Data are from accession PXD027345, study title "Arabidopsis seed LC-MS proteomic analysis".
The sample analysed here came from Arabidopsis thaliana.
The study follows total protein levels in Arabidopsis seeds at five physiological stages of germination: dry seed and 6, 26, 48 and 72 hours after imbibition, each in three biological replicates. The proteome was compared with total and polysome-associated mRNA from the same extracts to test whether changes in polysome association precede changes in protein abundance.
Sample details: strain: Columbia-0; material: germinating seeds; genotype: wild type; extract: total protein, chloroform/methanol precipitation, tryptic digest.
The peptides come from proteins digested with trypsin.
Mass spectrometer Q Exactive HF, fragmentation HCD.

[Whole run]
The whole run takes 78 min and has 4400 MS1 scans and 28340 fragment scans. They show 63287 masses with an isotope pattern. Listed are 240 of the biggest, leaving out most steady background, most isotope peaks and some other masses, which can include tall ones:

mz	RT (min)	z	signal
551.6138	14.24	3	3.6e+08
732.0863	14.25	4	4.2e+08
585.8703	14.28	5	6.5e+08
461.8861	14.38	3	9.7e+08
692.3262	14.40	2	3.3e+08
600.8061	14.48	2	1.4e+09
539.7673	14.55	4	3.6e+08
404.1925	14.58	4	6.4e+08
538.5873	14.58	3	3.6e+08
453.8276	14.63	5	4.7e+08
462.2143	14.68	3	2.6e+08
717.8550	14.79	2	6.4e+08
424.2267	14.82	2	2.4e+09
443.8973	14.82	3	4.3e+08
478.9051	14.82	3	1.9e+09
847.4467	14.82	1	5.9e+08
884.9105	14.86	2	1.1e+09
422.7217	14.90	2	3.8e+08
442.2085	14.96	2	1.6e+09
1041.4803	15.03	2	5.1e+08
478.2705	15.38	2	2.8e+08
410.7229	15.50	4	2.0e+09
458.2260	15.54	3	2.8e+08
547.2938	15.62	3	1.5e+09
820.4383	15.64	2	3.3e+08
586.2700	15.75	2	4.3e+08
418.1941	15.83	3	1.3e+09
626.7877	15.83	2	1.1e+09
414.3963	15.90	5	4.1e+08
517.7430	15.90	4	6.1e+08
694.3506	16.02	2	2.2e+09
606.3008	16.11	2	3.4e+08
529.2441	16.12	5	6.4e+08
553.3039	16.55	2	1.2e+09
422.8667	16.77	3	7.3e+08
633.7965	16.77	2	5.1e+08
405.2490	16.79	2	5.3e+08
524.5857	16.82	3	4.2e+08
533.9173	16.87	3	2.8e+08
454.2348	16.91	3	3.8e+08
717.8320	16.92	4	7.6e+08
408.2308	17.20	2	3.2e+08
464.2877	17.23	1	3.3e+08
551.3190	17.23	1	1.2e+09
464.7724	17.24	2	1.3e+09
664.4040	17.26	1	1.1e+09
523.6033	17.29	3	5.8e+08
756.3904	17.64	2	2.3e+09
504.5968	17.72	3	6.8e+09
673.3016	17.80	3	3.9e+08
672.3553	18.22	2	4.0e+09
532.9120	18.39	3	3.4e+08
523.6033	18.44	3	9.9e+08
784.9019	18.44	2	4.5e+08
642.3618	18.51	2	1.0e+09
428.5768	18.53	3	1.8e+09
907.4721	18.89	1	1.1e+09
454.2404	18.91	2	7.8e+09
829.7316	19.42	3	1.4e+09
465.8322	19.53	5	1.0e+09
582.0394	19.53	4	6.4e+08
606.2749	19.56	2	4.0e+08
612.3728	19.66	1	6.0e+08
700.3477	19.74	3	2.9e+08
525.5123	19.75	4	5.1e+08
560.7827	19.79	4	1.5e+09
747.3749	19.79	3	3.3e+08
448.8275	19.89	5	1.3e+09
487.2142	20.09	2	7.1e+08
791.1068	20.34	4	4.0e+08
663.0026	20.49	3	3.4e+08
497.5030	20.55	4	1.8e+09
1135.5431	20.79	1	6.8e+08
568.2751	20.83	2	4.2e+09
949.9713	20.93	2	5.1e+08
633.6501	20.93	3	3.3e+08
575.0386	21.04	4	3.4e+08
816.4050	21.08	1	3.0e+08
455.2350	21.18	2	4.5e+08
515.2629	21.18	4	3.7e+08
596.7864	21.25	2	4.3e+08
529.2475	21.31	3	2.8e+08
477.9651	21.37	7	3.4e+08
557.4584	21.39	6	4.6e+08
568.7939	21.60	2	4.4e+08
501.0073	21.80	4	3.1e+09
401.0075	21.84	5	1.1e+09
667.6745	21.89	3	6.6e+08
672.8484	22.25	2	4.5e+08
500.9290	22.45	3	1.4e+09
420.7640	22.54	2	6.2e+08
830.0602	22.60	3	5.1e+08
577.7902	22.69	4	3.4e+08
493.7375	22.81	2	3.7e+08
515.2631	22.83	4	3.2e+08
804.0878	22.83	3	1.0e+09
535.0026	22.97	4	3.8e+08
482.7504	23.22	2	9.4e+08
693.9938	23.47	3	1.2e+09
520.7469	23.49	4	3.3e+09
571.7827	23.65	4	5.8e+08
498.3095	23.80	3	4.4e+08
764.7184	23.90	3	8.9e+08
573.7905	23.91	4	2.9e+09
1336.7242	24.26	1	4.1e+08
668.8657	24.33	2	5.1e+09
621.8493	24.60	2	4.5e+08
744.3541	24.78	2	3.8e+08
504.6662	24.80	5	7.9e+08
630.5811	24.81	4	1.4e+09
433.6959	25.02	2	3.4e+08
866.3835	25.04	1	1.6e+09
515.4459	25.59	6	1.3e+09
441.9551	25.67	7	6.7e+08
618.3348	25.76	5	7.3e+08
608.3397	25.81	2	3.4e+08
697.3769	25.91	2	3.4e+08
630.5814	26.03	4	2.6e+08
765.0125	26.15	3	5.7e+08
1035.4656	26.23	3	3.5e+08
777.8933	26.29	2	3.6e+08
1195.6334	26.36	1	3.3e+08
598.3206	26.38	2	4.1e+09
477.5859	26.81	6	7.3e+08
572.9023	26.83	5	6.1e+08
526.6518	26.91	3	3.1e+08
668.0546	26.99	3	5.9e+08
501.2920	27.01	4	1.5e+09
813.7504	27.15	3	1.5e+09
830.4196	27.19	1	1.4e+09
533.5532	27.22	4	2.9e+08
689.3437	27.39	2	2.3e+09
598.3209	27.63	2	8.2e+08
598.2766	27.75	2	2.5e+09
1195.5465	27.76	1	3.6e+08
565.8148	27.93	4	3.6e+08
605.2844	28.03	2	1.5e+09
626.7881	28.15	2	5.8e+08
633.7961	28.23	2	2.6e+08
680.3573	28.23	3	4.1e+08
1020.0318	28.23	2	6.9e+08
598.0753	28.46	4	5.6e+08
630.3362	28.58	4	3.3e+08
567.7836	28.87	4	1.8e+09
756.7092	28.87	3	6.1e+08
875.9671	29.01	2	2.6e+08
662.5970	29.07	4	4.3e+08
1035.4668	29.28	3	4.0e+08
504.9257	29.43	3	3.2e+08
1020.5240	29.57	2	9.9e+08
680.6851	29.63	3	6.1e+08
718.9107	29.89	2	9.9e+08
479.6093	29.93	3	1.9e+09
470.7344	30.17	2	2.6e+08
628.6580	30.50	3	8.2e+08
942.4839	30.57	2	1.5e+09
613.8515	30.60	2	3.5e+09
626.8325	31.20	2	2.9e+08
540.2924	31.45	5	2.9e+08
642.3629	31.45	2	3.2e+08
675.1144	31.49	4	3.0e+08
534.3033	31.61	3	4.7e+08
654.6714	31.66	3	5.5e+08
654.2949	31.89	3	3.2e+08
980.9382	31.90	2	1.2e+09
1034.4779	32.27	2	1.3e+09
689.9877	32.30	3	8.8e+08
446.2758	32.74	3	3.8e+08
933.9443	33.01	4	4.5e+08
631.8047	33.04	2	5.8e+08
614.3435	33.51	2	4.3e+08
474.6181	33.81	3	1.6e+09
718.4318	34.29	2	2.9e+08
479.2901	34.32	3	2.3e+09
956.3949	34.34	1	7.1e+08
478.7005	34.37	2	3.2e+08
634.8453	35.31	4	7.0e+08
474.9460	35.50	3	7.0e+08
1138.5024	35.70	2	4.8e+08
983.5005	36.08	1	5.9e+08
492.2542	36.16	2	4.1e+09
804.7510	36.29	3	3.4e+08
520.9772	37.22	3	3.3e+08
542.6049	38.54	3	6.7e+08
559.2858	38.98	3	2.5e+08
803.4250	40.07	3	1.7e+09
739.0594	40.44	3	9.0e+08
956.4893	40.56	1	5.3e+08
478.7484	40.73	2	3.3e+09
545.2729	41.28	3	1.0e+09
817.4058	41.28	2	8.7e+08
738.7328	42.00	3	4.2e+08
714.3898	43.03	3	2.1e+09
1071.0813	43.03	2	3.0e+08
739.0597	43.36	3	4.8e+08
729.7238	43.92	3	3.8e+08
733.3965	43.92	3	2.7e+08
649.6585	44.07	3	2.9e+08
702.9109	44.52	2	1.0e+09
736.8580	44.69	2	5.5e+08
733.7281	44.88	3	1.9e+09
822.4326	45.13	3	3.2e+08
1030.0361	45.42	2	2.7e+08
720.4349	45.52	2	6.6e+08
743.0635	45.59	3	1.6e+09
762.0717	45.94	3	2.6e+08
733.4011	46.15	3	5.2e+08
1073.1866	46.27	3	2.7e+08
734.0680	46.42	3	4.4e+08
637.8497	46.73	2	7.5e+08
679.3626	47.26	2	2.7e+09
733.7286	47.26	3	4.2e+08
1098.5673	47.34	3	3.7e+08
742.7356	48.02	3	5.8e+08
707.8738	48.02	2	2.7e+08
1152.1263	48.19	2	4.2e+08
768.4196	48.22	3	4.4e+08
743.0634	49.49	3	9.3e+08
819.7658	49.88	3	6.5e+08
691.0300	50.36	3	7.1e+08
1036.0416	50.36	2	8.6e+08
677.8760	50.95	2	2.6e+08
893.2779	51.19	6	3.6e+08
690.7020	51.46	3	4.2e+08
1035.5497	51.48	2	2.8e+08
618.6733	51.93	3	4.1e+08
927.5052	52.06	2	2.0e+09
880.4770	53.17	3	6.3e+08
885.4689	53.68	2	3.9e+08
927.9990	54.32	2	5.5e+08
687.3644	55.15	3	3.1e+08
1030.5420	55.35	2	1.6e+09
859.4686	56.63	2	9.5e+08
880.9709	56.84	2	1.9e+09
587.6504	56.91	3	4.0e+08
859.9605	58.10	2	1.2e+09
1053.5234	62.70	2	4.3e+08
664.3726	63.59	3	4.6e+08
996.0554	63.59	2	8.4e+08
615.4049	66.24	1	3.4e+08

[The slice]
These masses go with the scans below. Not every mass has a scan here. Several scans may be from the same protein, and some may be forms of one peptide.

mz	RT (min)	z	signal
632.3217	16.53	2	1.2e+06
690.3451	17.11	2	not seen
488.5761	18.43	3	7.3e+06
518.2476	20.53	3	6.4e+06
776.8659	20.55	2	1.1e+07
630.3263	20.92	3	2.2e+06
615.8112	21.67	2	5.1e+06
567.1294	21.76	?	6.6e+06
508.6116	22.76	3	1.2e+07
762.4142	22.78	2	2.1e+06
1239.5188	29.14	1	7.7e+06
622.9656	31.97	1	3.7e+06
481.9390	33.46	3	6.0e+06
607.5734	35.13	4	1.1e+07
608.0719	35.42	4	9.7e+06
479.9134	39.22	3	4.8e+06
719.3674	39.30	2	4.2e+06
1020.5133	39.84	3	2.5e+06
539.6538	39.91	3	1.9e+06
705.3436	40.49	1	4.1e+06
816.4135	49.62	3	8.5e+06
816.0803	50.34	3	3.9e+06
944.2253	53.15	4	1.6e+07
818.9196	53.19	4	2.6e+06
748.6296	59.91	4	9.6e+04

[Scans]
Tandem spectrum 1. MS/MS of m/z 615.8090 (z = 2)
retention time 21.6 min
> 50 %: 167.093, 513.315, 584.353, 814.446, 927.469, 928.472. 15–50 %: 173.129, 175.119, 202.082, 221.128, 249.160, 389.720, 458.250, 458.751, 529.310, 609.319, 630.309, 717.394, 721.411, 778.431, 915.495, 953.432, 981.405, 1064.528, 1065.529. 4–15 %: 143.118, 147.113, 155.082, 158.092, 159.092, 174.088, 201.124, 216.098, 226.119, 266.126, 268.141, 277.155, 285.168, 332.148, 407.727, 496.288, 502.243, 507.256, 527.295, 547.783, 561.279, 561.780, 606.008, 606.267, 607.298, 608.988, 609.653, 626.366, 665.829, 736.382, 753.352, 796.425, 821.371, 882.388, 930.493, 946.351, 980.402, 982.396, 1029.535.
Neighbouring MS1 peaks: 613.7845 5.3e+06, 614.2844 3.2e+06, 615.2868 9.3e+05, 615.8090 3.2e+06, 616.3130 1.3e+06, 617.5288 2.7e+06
Sequences that fit:
- NSNTPPLSSWK, 0.99
Source protein: Probable aldo-keto reductase 2 (AGD2, Q84M96)
Ions assigned: y1 (147.113); imm W (159.092); a2 (174.088); b2 (202.082); y7++ (407.727); y8++ (458.250); y4 (507.256); precursor-NH3++ (607.298); y6 (717.394); y7 (814.446); y8 (915.495); y9 (1029.535)

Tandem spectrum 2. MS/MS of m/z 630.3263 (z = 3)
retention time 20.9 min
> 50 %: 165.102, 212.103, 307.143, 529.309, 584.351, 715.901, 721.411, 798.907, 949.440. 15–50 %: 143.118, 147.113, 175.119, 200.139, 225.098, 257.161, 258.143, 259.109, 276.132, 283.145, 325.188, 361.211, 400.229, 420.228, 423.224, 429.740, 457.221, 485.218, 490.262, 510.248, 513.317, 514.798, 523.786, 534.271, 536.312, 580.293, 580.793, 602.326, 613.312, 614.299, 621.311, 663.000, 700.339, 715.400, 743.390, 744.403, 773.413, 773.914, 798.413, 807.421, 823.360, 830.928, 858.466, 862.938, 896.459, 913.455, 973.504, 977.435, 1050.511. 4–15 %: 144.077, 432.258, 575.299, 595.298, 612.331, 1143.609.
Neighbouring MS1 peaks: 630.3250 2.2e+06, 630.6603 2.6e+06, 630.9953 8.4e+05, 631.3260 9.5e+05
Sequences that fit:
- FQQENVDHNKILFEK, 0.99
Source protein: Probable aldo-keto reductase 2 (AGD2, Q84M96)
Ions assigned: y1 (147.113); y2-H2O (258.143); b2-NH3 (259.109); b2 (276.132); y3 (423.224); y8++ (514.798); y4 (536.312); y12++ (743.390); b13-H2O++ (798.413); b13-NH3++ (798.907); b13++ (807.421); b14-H2O++ (862.938); y9 (1143.609)

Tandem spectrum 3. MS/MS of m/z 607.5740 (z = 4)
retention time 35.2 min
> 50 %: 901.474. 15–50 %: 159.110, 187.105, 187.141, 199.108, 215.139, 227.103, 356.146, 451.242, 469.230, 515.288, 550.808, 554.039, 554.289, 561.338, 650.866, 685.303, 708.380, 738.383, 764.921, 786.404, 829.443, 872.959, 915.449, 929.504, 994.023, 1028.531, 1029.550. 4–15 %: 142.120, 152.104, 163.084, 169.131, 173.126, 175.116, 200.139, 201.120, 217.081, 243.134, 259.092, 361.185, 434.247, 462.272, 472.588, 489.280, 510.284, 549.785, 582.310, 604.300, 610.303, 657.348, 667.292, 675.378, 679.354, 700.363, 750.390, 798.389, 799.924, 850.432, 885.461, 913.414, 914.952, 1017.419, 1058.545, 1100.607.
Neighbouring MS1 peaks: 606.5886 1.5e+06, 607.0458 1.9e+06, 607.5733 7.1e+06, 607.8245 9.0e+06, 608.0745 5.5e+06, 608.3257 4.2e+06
Sequences that fit:
- LTPEEISELDSLAKPESVKGER, 0.99
Source protein: Probable aldo-keto reductase 2 (AGD2, Q84M96)
Ions assigned: TP internal (199.108); AK internal (200.139); b2 (215.139); SE internal (217.081); PE internal (227.103); EI internal (243.134); EE internal (259.092); PEE internal (356.146); y3 (361.185); y12+++ (434.247); y8++ (451.242); PEEI internal (469.230); y13+++ (472.588); y4 (489.280); y14+++ (510.284); y9++ (515.288); y10++ (550.808); y20++++ (554.039); y20++++ 13C (554.289); y16+++ (582.310); y12++ (650.866); y6 (675.378); PEEISE internal (685.303); y13++ (708.380); y20+++ (738.383); y14++ (764.921); y15++ (829.443); y16++ (872.959); y8 (901.474); y17++ (929.504); y18++ (994.023); y19++ (1058.545); y10 (1100.607)

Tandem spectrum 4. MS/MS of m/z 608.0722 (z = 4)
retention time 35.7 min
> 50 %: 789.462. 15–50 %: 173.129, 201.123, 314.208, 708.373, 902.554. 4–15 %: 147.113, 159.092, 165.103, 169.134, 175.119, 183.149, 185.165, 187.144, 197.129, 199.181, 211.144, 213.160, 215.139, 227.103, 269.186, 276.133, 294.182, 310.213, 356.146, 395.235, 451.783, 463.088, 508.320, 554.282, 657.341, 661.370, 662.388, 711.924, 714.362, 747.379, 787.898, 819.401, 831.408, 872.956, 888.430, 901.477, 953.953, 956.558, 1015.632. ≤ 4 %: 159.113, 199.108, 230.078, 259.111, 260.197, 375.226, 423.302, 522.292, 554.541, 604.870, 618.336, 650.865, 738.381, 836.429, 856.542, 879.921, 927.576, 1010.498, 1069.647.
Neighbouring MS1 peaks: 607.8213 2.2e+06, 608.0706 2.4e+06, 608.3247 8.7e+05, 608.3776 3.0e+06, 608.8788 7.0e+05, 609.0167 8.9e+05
Sequences that fit:
- VPLVLMNSFNTHDDTQKIVEK at M+1, 0.90
Source protein: UTP--glucose-1-phosphate uridylyltransferase 1 (UGP1, P57751)
Ions assigned: y1 (147.113); a2 (169.134); b2 (197.129); b3 (310.213); y3 (375.226); y11++ (657.341); y12++ (714.362); y13++ (787.898); y14++ (831.408); y15-NH3++ (879.921); y15++ (888.430); y16++ (953.953); y17++ (1010.498)

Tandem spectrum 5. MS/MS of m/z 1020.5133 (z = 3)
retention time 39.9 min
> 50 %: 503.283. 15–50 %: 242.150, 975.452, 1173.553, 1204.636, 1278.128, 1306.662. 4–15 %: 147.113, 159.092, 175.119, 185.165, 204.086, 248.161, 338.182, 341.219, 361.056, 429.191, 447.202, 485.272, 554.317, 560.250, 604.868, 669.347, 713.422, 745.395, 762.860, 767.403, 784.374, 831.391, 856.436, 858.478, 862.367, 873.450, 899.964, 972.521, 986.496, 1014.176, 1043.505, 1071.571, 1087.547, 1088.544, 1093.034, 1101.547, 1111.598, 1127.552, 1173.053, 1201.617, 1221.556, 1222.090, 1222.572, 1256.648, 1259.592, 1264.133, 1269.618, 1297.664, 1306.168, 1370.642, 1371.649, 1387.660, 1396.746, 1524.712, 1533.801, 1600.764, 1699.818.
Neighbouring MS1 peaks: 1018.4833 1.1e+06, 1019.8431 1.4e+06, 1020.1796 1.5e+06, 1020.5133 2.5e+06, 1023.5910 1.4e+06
Sequences that fit:
- KGC(+57.02)TPAQLALAWVHHQGDDVC(+57.02)PIPGTTK at M+2, 0.99
Source protein: Probable aldo-keto reductase 2 (AGD2, Q84M96) (or a close relative)
Ions assigned: y1 (147.113); imm W (159.092); QL internal (242.150); y2 (248.161); b4-H2O (429.191); b4 (447.202); y5-H2O (485.272); y5 (503.283); y7 (713.422); y14++ (762.860); b14++ (767.403); y15++ (831.391); b8 (856.436); y8 (873.450); b16++ (899.964); y9 (972.521); precursor-NH3+++ (1014.176); b19++ (1043.505); y10 (1087.547); y10 13C (1088.544); b20++ (1093.034); y20++ (1101.547); b11 (1111.598); b21++ (1173.053); b21++ 13C (1173.553); y12 (1259.592); b23-NH3++ (1269.618); b23++ (1278.128); b12 (1297.664); y24++ (1306.168); y24++ 13C (1306.662); y13-NH3 (1370.642); y13-NH3 13C (1371.649); y13 (1387.660); b13 (1396.746); y14 (1524.712); b14 (1533.801)

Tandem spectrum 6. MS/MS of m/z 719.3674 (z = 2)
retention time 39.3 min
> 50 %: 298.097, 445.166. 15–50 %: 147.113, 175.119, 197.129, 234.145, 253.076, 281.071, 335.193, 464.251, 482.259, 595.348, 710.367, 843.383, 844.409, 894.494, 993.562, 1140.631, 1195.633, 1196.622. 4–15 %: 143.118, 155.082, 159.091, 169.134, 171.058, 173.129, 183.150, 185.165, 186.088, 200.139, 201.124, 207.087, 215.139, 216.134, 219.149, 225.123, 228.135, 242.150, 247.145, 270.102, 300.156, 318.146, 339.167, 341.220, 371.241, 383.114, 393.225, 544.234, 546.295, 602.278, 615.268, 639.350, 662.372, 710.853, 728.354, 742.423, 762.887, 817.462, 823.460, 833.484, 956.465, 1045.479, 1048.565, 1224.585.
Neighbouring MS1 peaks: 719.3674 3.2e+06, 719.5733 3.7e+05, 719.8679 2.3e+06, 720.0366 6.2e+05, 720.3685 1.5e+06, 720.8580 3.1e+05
Sequences that fit:
- C(+57.02)HFVAIDIFTSK, 0.99
Source protein: Eukaryotic translation initiation factor 5A-1 (ELF5A-1, Q9XI91) (or a close relative)
Ions assigned: y1 (147.113); y2-H2O (216.134); FV-CO internal (219.149); y2 (234.145); FV internal (247.145); a2 (270.102); b2 (298.097); AID internal (300.156); y3 (335.193); b3 (445.166); y4-H2O (464.251); y4 (482.259); b4 (544.234); y5 (595.348); b5 (615.268); y11++ (639.350); y6 (710.367); precursor-NH3++ (710.853); b6 (728.354); y7 (823.460); b7 (843.383); y8 (894.494); b8 (956.465); y9 (993.562); y10 (1140.631)

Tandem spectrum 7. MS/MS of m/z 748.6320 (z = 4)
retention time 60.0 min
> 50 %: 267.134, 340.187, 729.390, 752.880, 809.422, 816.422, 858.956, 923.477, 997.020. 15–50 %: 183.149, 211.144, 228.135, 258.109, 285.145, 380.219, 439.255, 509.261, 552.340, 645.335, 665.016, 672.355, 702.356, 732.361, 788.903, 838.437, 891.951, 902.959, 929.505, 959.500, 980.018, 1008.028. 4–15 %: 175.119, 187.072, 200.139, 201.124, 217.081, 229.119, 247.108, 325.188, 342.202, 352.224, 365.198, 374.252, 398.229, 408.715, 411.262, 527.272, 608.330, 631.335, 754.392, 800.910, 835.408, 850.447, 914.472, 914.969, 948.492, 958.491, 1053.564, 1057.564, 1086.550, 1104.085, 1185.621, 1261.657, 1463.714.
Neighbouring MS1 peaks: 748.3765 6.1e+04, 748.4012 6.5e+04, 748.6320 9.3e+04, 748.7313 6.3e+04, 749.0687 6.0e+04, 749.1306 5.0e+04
Sequences that fit: unassigned

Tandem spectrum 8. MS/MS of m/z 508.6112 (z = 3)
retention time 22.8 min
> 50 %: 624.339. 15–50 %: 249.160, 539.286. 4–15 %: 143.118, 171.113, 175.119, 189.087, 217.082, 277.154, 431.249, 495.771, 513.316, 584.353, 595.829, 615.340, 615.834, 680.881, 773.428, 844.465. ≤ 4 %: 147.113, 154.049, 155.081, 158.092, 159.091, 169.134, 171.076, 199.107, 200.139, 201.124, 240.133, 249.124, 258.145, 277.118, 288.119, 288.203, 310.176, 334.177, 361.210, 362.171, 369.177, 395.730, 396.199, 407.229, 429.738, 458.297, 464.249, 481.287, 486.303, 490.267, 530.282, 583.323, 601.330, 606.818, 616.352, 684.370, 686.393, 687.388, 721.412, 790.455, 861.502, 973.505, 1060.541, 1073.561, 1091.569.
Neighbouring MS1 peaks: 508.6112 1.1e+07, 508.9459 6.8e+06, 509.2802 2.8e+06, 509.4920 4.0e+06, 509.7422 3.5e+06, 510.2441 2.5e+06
Sequences that fit:
- YIGLSEASASTIRR, 0.99
Source protein: Probable aldo-keto reductase 2 (AGD2, Q84M96) (or a close relative)
Ions assigned: IG-CO internal (143.118); y1-NH3 (158.092); ST-H2O internal (171.076); IG internal (171.113); y1 (175.119); ST internal (189.087); LS internal (201.124); SE internal (217.082); GLS-H2O internal (240.133); a2 (249.160); GLS internal (258.145); b2 (277.154); SEA internal (288.119); b3 (334.177); y7++ (395.730); y8++ (431.249); y9++ (495.771); y10-H2O++ (530.282); y10++ (539.286); y11++ (595.829); y12-H2O++ (615.340); y12++ (624.339); y13++ (680.881); y6-NH3 (686.393); y7-NH3 (773.428); y7 (790.455); y8-NH3 (844.465); y9-NH3 (973.505); y10-NH3 (1060.541)

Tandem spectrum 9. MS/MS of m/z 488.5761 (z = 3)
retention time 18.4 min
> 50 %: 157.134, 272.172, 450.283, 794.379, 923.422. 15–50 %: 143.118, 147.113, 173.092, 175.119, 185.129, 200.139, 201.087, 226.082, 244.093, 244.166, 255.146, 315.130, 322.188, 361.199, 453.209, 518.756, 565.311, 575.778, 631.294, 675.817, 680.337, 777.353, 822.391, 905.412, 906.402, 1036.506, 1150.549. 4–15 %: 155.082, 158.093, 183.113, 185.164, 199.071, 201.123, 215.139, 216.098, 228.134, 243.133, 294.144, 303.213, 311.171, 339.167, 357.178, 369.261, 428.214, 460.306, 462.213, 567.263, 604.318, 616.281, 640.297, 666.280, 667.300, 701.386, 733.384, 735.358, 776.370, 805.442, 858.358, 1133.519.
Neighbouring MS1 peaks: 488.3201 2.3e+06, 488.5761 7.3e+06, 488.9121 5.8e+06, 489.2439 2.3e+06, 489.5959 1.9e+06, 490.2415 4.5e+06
Sequences that fit:
- LAENLENDDFRK, 0.99
Source protein: Probable aldo-keto reductase 2 (AGD2, Q84M96)
Ions assigned: y1 (147.113); a2 (157.134); AE-CO internal (173.092); b2 (185.129); NL-CO internal (200.139); AE internal (201.087); LE-CO internal (215.139); EN-CO internal (216.098); EN-H2O internal (226.082); NL internal (228.134); LE internal (243.133); EN internal (244.093); y2 (303.213); AEN internal (315.130); ENL-H2O internal (339.167); ENL internal (357.178); b4 (428.214); y3 (450.283); y7-H2O++ (453.209); y7++ (462.213); y8++ (518.756); y4 (565.311); y9-NH3++ (567.263); y9++ (575.778); y10-H2O++ (631.294); y10++ (640.297); y11-NH3++ (667.300); y11++ (675.817); y5 (680.337); y6-H2O (776.370); y6-NH3 (777.353); y6 (794.379); y7-H2O (905.412); y7-NH3 (906.402); y7 (923.422); y8 (1036.506); y9-NH3 (1133.519); y9 (1150.549)

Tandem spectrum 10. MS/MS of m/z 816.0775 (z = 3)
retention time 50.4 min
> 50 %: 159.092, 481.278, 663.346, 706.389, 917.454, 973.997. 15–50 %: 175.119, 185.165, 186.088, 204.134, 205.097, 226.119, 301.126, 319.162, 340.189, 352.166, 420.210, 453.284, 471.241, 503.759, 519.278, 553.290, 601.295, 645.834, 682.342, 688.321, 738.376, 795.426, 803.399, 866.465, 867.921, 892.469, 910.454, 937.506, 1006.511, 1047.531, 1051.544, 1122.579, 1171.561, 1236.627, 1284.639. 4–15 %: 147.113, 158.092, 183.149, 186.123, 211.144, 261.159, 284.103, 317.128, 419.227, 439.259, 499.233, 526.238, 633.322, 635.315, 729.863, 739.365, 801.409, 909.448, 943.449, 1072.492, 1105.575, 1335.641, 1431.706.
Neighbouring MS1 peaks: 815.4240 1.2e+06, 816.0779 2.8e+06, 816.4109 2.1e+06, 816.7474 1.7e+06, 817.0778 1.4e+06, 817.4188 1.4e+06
Sequences that fit:
- FGFFIVEGEISEVRGDPEYVR at M+1, 0.90
Source protein: Probable aldo-keto reductase 2 (AGD2, Q84M96)
Ions assigned: y1-NH3 (158.092); y1 (175.119); b2 (205.097); b3 (352.166); a4 (471.241); b4 (499.233); y5 (663.346); y14++ (803.399); y15++ (867.921); y16++ (917.454); y17++ (973.997); y18++ (1047.531)

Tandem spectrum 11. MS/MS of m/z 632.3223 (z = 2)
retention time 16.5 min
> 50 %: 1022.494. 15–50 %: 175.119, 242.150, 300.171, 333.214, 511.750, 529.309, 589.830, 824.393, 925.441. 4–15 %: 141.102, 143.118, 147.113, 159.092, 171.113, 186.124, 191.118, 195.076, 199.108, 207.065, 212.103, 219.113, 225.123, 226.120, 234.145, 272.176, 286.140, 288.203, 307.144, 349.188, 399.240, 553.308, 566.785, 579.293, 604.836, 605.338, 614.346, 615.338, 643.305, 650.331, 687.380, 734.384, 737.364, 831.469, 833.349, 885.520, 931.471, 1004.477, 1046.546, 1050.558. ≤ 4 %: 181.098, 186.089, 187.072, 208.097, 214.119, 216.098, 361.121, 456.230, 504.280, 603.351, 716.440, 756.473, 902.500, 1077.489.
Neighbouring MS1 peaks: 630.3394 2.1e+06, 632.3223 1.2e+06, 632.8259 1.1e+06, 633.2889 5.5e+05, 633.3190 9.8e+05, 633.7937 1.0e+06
Sequences that fit:
- IQPTSSAMVSSR, 0.99
Source protein: Coatomer subunit beta-1 (At4g31480, Q9SV21) (or a close relative)
Ions assigned: y1 (175.119); b2-NH3 (225.123); b2 (242.150); PTS internal (286.140); y10++ (511.750); y5 (579.293); y6 (650.331); y7 (737.364); y8 (824.393); y9 (925.441); y10-H2O (1004.477); y10 (1022.494)

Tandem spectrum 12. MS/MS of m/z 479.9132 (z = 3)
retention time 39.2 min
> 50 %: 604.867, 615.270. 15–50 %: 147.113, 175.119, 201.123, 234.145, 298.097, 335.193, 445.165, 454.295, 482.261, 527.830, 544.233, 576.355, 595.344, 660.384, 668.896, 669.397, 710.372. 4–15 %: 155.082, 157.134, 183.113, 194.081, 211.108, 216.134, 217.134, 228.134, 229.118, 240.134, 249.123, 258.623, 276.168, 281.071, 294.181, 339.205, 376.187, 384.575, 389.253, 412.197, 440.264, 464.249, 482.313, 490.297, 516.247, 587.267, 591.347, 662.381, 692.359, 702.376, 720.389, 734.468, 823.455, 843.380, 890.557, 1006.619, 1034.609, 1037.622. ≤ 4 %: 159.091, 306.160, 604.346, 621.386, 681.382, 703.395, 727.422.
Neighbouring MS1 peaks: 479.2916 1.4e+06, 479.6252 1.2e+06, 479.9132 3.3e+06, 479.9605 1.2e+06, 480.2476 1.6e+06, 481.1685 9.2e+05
The same neutral mass as scan 6, in a different charge state and at about the same time. Shared peaks include scan 6's b7, y1, y2, y3, y4, y5, y6 and y7.
Sequences that fit:
- C(+57.02)HFVAIDIFTSK, 0.99
Source protein: Eukaryotic translation initiation factor 5A-1 (ELF5A-1, Q9XI91) (or a close relative)
Ions assigned: y1 (147.113); ID-CO internal (201.123); y2-H2O (216.134); ID internal (229.118); y2 (234.145); FT internal (249.123); b2 (298.097); y3 (335.193); DIF internal (376.187); b3 (445.165); y4-H2O (464.249); y4 (482.261); b4 (544.233); y5 (595.344); b5 (615.270); y6-H2O (692.359); y6 (710.372); y7 (823.455); b7 (843.380)

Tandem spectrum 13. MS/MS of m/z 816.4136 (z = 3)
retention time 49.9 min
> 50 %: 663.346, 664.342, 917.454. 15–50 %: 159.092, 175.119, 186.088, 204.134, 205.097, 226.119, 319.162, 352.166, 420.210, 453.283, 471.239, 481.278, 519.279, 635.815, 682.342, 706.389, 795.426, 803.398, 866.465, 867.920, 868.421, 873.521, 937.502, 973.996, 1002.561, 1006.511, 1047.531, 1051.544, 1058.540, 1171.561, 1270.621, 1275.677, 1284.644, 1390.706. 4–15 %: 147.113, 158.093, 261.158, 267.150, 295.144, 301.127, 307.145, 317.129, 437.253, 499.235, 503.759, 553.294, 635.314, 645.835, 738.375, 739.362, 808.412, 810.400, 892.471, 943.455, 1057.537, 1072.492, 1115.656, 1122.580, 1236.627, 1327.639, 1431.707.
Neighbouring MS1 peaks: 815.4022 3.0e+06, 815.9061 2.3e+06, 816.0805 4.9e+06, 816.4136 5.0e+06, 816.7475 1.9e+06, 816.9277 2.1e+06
Sequences that fit:
- FGFFIVEGEISEVRGDPEYVR at M+2, 0.90
Source protein: Probable aldo-keto reductase 2 (AGD2, Q84M96)
Ions assigned: y1-NH3 (158.093); y1 (175.119); b2 (205.097); b3 (352.166); y3 (437.253); a4 (471.239); b4 (499.235); y5 (663.346); y14++ (803.398); y15++ (867.920); y15++ 13C (868.421); y16++ (917.454); y17++ (973.996); y18++ (1047.531)

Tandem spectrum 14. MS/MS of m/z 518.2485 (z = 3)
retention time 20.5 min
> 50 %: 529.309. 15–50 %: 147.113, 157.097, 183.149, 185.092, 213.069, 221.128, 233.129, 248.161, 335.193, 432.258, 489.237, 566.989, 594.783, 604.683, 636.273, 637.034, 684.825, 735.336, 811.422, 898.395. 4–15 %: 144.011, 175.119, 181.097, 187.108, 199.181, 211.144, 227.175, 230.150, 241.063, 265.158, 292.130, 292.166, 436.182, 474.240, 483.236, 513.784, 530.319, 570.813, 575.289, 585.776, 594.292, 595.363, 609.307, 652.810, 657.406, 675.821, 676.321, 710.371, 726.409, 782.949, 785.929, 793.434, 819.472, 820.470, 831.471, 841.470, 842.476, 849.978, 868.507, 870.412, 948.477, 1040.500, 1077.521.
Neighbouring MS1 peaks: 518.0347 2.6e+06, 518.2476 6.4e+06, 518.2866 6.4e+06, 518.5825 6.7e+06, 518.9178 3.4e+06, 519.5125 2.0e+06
Sequences that fit:
- SPYQEHTDFLSTK, 0.99
Source protein: Small ribosomal subunit protein uS5y/uS5u/uS5v (RPS2B, Q93VB8) (or a close relative)
Ions assigned: y1 (147.113); a2 (157.097); b2 (185.092); y2-H2O (230.150); y2 (248.161); y3 (335.193); y12+++ (489.237); y10-H2O++ (594.292); y10-NH3++ (594.783); y11-H2O++ (675.821); y11-H2O++ 13C (676.321); y11++ (684.825); y6 (710.371); y7 (811.422); y8 (948.477); y9 (1077.521)

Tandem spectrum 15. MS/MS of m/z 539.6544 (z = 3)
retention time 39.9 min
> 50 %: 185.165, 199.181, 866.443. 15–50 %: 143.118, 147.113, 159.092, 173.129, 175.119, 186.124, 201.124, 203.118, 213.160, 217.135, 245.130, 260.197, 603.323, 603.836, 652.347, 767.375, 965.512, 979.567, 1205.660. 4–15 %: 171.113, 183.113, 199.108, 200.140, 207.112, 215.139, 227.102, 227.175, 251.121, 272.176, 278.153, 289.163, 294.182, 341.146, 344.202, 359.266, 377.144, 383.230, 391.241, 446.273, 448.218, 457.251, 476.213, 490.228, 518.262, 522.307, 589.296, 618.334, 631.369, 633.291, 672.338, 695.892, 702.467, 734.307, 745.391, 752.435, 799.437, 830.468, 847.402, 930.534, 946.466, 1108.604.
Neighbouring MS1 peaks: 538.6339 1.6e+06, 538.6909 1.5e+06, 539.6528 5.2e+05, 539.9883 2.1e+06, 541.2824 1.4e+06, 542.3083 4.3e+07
Sequences that fit:
- IIGKPENYVMIVLK, 0.99
Source protein: hypothetical protein (AT9943_LOCUS18056, A0A7G2F4B9)
Ions assigned: y1 (147.113); a2 (199.181); b2 (227.175); y2 (260.197); PEN internal (341.146); VMI internal (344.202); y3 (359.266); y12++ (695.892); b7 (752.435); y8 (979.567); y9 (1108.604); y10 (1205.660)

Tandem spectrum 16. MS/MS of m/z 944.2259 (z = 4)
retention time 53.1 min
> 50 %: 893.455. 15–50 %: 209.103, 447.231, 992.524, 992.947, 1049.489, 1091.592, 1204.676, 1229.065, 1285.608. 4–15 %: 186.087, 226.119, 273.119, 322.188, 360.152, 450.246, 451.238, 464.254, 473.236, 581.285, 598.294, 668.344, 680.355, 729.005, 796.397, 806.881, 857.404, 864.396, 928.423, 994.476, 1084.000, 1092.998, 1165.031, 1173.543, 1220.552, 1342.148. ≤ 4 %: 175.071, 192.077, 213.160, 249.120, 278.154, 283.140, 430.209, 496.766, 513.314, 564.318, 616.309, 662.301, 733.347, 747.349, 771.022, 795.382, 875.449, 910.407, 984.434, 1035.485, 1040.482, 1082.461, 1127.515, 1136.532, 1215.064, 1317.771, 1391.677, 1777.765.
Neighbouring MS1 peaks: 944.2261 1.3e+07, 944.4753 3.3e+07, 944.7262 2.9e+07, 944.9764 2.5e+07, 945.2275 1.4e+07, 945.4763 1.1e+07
Sequences that fit: none found

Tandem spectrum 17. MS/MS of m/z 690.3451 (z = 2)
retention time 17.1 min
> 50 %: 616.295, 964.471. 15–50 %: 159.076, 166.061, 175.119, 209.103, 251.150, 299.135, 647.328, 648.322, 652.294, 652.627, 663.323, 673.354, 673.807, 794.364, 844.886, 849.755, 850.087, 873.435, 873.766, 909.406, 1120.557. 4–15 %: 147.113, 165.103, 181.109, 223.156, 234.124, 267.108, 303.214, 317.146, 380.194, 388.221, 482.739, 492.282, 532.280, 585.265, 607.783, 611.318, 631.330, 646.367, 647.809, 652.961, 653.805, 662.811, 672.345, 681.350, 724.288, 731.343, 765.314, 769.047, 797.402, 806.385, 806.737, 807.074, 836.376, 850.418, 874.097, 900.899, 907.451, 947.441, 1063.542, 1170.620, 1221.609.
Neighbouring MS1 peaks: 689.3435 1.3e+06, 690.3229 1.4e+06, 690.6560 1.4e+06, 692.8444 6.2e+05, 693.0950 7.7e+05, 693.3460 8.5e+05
Sequences that fit:
- SATGVGIMMNDRK, 0.99
Source protein: Alcohol dehydrogenase class-3 (ADH2, Q96533)
Ions assigned: y1 (147.113); b2 (159.076); b4-H2O (299.135); y2 (303.214); b4 (317.146); y8++ (482.739); y4 (532.280); y5 (663.323); y6 (794.364); y7 (907.451); y8-NH3 (947.441); y8 (964.471); y9 (1063.542); y10 (1120.557); y11 (1221.609)

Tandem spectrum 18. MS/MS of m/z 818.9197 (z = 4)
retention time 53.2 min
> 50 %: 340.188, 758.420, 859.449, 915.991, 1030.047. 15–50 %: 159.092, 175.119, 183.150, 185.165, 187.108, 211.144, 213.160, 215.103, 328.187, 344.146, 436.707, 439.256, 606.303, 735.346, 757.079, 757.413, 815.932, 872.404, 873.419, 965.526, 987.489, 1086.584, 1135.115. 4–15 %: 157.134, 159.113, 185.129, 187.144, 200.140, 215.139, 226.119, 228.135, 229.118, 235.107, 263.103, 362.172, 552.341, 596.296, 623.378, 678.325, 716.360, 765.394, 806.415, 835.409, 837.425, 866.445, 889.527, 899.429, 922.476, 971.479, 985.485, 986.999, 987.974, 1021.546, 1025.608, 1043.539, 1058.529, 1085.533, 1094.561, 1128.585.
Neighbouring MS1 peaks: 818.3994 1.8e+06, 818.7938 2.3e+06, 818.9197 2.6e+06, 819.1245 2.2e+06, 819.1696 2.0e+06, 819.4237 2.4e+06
Sequences that fit:
- VDEYITHNLTLGEINKAFDLLHEGTC(+57.02)LR at M+1, 0.95
Source protein: Alcohol dehydrogenase class-3 (ADH2, Q96533)
Ions assigned: y1 (175.119); a2 (187.108); b2 (215.103); b3 (344.146); y7++ (436.707); y5 (606.303); y12++ (716.360); y6 (735.346); y14++ (837.425); y7 (872.404); y24+++ (922.476); y8 (985.485); y17++ (986.999); y18++ (1043.539); b9 (1085.533)

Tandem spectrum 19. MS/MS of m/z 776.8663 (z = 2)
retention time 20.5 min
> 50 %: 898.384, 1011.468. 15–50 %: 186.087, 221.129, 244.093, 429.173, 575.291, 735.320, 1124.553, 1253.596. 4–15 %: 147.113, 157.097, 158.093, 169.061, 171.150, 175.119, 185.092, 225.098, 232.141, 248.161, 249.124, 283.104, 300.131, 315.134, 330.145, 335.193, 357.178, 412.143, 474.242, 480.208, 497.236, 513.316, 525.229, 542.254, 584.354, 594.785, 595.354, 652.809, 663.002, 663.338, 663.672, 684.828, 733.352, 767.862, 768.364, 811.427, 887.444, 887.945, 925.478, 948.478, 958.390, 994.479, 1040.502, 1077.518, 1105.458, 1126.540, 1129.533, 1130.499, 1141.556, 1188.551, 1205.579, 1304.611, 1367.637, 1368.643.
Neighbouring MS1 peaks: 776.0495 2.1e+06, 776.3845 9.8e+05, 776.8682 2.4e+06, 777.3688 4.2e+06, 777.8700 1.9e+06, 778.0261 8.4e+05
Same neutral mass as scan 14, at another charge and at about the same time. Shared peaks include scan 14's b2, y1, y2, y3, y7, y8, y9 and y11++.
Sequences that fit:
- SPYQEHTDFLSTK, 0.99
Source protein: Small ribosomal subunit protein uS5y/uS5u/uS5v (RPS2B, Q93VB8) (or a close relative)
Ions assigned: y1 (147.113); a2 (157.097); b2 (185.092); y2 (248.161); b3-H2O (330.145); y3 (335.193); y10-NH3++ (594.785); y11++ (684.828); y12++ (733.352); precursor-H2O++ (767.862); y7 (811.427); y8 (948.478); b8 (958.390); y9 (1077.518); b9 (1105.458); y10-NH3 (1188.551); y10 (1205.579); y11 (1368.643)

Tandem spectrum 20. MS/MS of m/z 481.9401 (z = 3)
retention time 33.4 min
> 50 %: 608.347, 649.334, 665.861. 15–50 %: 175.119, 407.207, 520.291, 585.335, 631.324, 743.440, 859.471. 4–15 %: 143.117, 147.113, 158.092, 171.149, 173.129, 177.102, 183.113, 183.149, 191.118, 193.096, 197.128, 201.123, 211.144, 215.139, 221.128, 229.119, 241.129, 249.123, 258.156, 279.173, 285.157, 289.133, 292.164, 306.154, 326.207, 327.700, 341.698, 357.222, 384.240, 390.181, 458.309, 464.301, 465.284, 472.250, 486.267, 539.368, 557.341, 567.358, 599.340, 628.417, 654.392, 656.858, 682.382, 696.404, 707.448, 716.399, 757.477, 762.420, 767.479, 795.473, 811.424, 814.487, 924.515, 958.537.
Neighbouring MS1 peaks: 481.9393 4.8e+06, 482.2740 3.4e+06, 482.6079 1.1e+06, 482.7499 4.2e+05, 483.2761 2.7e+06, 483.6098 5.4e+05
Sequences that fit:
- IDTRVPIEITMR, 0.99
Source protein: Probable aldo-keto reductase 2 (AGD2, Q84M96)
Ions assigned: y1-NH3 (158.092); y1 (175.119); PI-CO internal (183.149); VP internal (197.128); a2 (201.123); PI internal (211.144); IT internal (215.139); b2 (229.119); TR internal (258.156); y2-NH3 (289.133); b6++ (341.698); TRV internal (357.222); y3-NH3 (390.181); y3 (407.207); DTRV internal (472.250); b4 (486.267); y4 (520.291); a5 (557.341); b5 (585.335); y10-H2O++ (599.340); y10++ (608.347); y5-H2O (631.324); y5 (649.334); a6 (654.392); y11-H2O++ (656.858); y11++ (665.861); b6 (682.382); y6 (762.420); a7 (767.479); b7 (795.473); y7 (859.471); b8 (924.515); y8 (958.537)

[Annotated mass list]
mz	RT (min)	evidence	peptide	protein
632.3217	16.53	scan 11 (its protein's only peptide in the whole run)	IQPTSSAMVSSR	At4g31480 (or a close relative) (rests on one peptide)
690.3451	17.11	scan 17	SATGVGIMMNDRK	ADH2
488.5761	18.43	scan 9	LAENLENDDFRK	AGD2
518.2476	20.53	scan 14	SPYQEHTDFLSTK	RPS2B (or a close relative)
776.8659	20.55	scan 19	SPYQEHTDFLSTK	RPS2B (or a close relative)
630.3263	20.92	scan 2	FQQENVDHNKILFEK	AGD2
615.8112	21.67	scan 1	NSNTPPLSSWK	AGD2
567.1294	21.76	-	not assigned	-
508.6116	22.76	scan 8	YIGLSEASASTIRR	AGD2 (or a close relative)
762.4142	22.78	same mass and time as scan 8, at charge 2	YIGLSEASASTIRR	AGD2 (or a close relative)
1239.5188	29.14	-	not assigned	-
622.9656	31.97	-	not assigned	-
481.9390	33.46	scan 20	IDTRVPIEITMR	AGD2
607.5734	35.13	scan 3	LTPEEISELDSLAKPESVKGER	AGD2
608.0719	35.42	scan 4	VPLVLMNSFNTHDDTQKIVEK at M+1	UGP1
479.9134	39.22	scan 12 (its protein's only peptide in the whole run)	C(+57.02)HFVAIDIFTSK	ELF5A-1 (or a close relative) (rests on one peptide)
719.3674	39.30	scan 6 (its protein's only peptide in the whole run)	C(+57.02)HFVAIDIFTSK	ELF5A-1 (or a close relative) (rests on one peptide)
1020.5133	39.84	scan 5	KGC(+57.02)TPAQLALAWVHHQGDDVC(+57.02)PIPGTTK at M+2	AGD2 (or a close relative)
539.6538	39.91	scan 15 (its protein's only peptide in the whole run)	IIGKPENYVMIVLK	hypothetical protein (A0A7G2F4B9) (rests on one peptide)
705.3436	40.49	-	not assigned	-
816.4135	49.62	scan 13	FGFFIVEGEISEVRGDPEYVR at M+2	AGD2
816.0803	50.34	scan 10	FGFFIVEGEISEVRGDPEYVR at M+1	AGD2
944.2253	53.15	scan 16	not assigned	-
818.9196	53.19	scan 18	VDEYITHNLTLGEINKAFDLLHEGTC(+57.02)LR at M+1	ADH2
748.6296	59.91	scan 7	not assigned	-

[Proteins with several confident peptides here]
- Scans 1, 2, 3, 5, 8, 9, 10, 13 and 20: 8 peptides of Probable aldo-keto reductase 2 (AGD2, Q84M96). These scans cover residues 90-110, 133-144, 157-170, 223-234, 239-253, 261-288, 303-324 and 334-344 of its 346 residues. 2 of the peptides could also come from a close relative.
- Scans 17 and 18: 2 peptides of Alcohol dehydrogenase class-3 (ADH2, Q96533). These scans cover residues 118-130 and 345-372 of its 379 residues.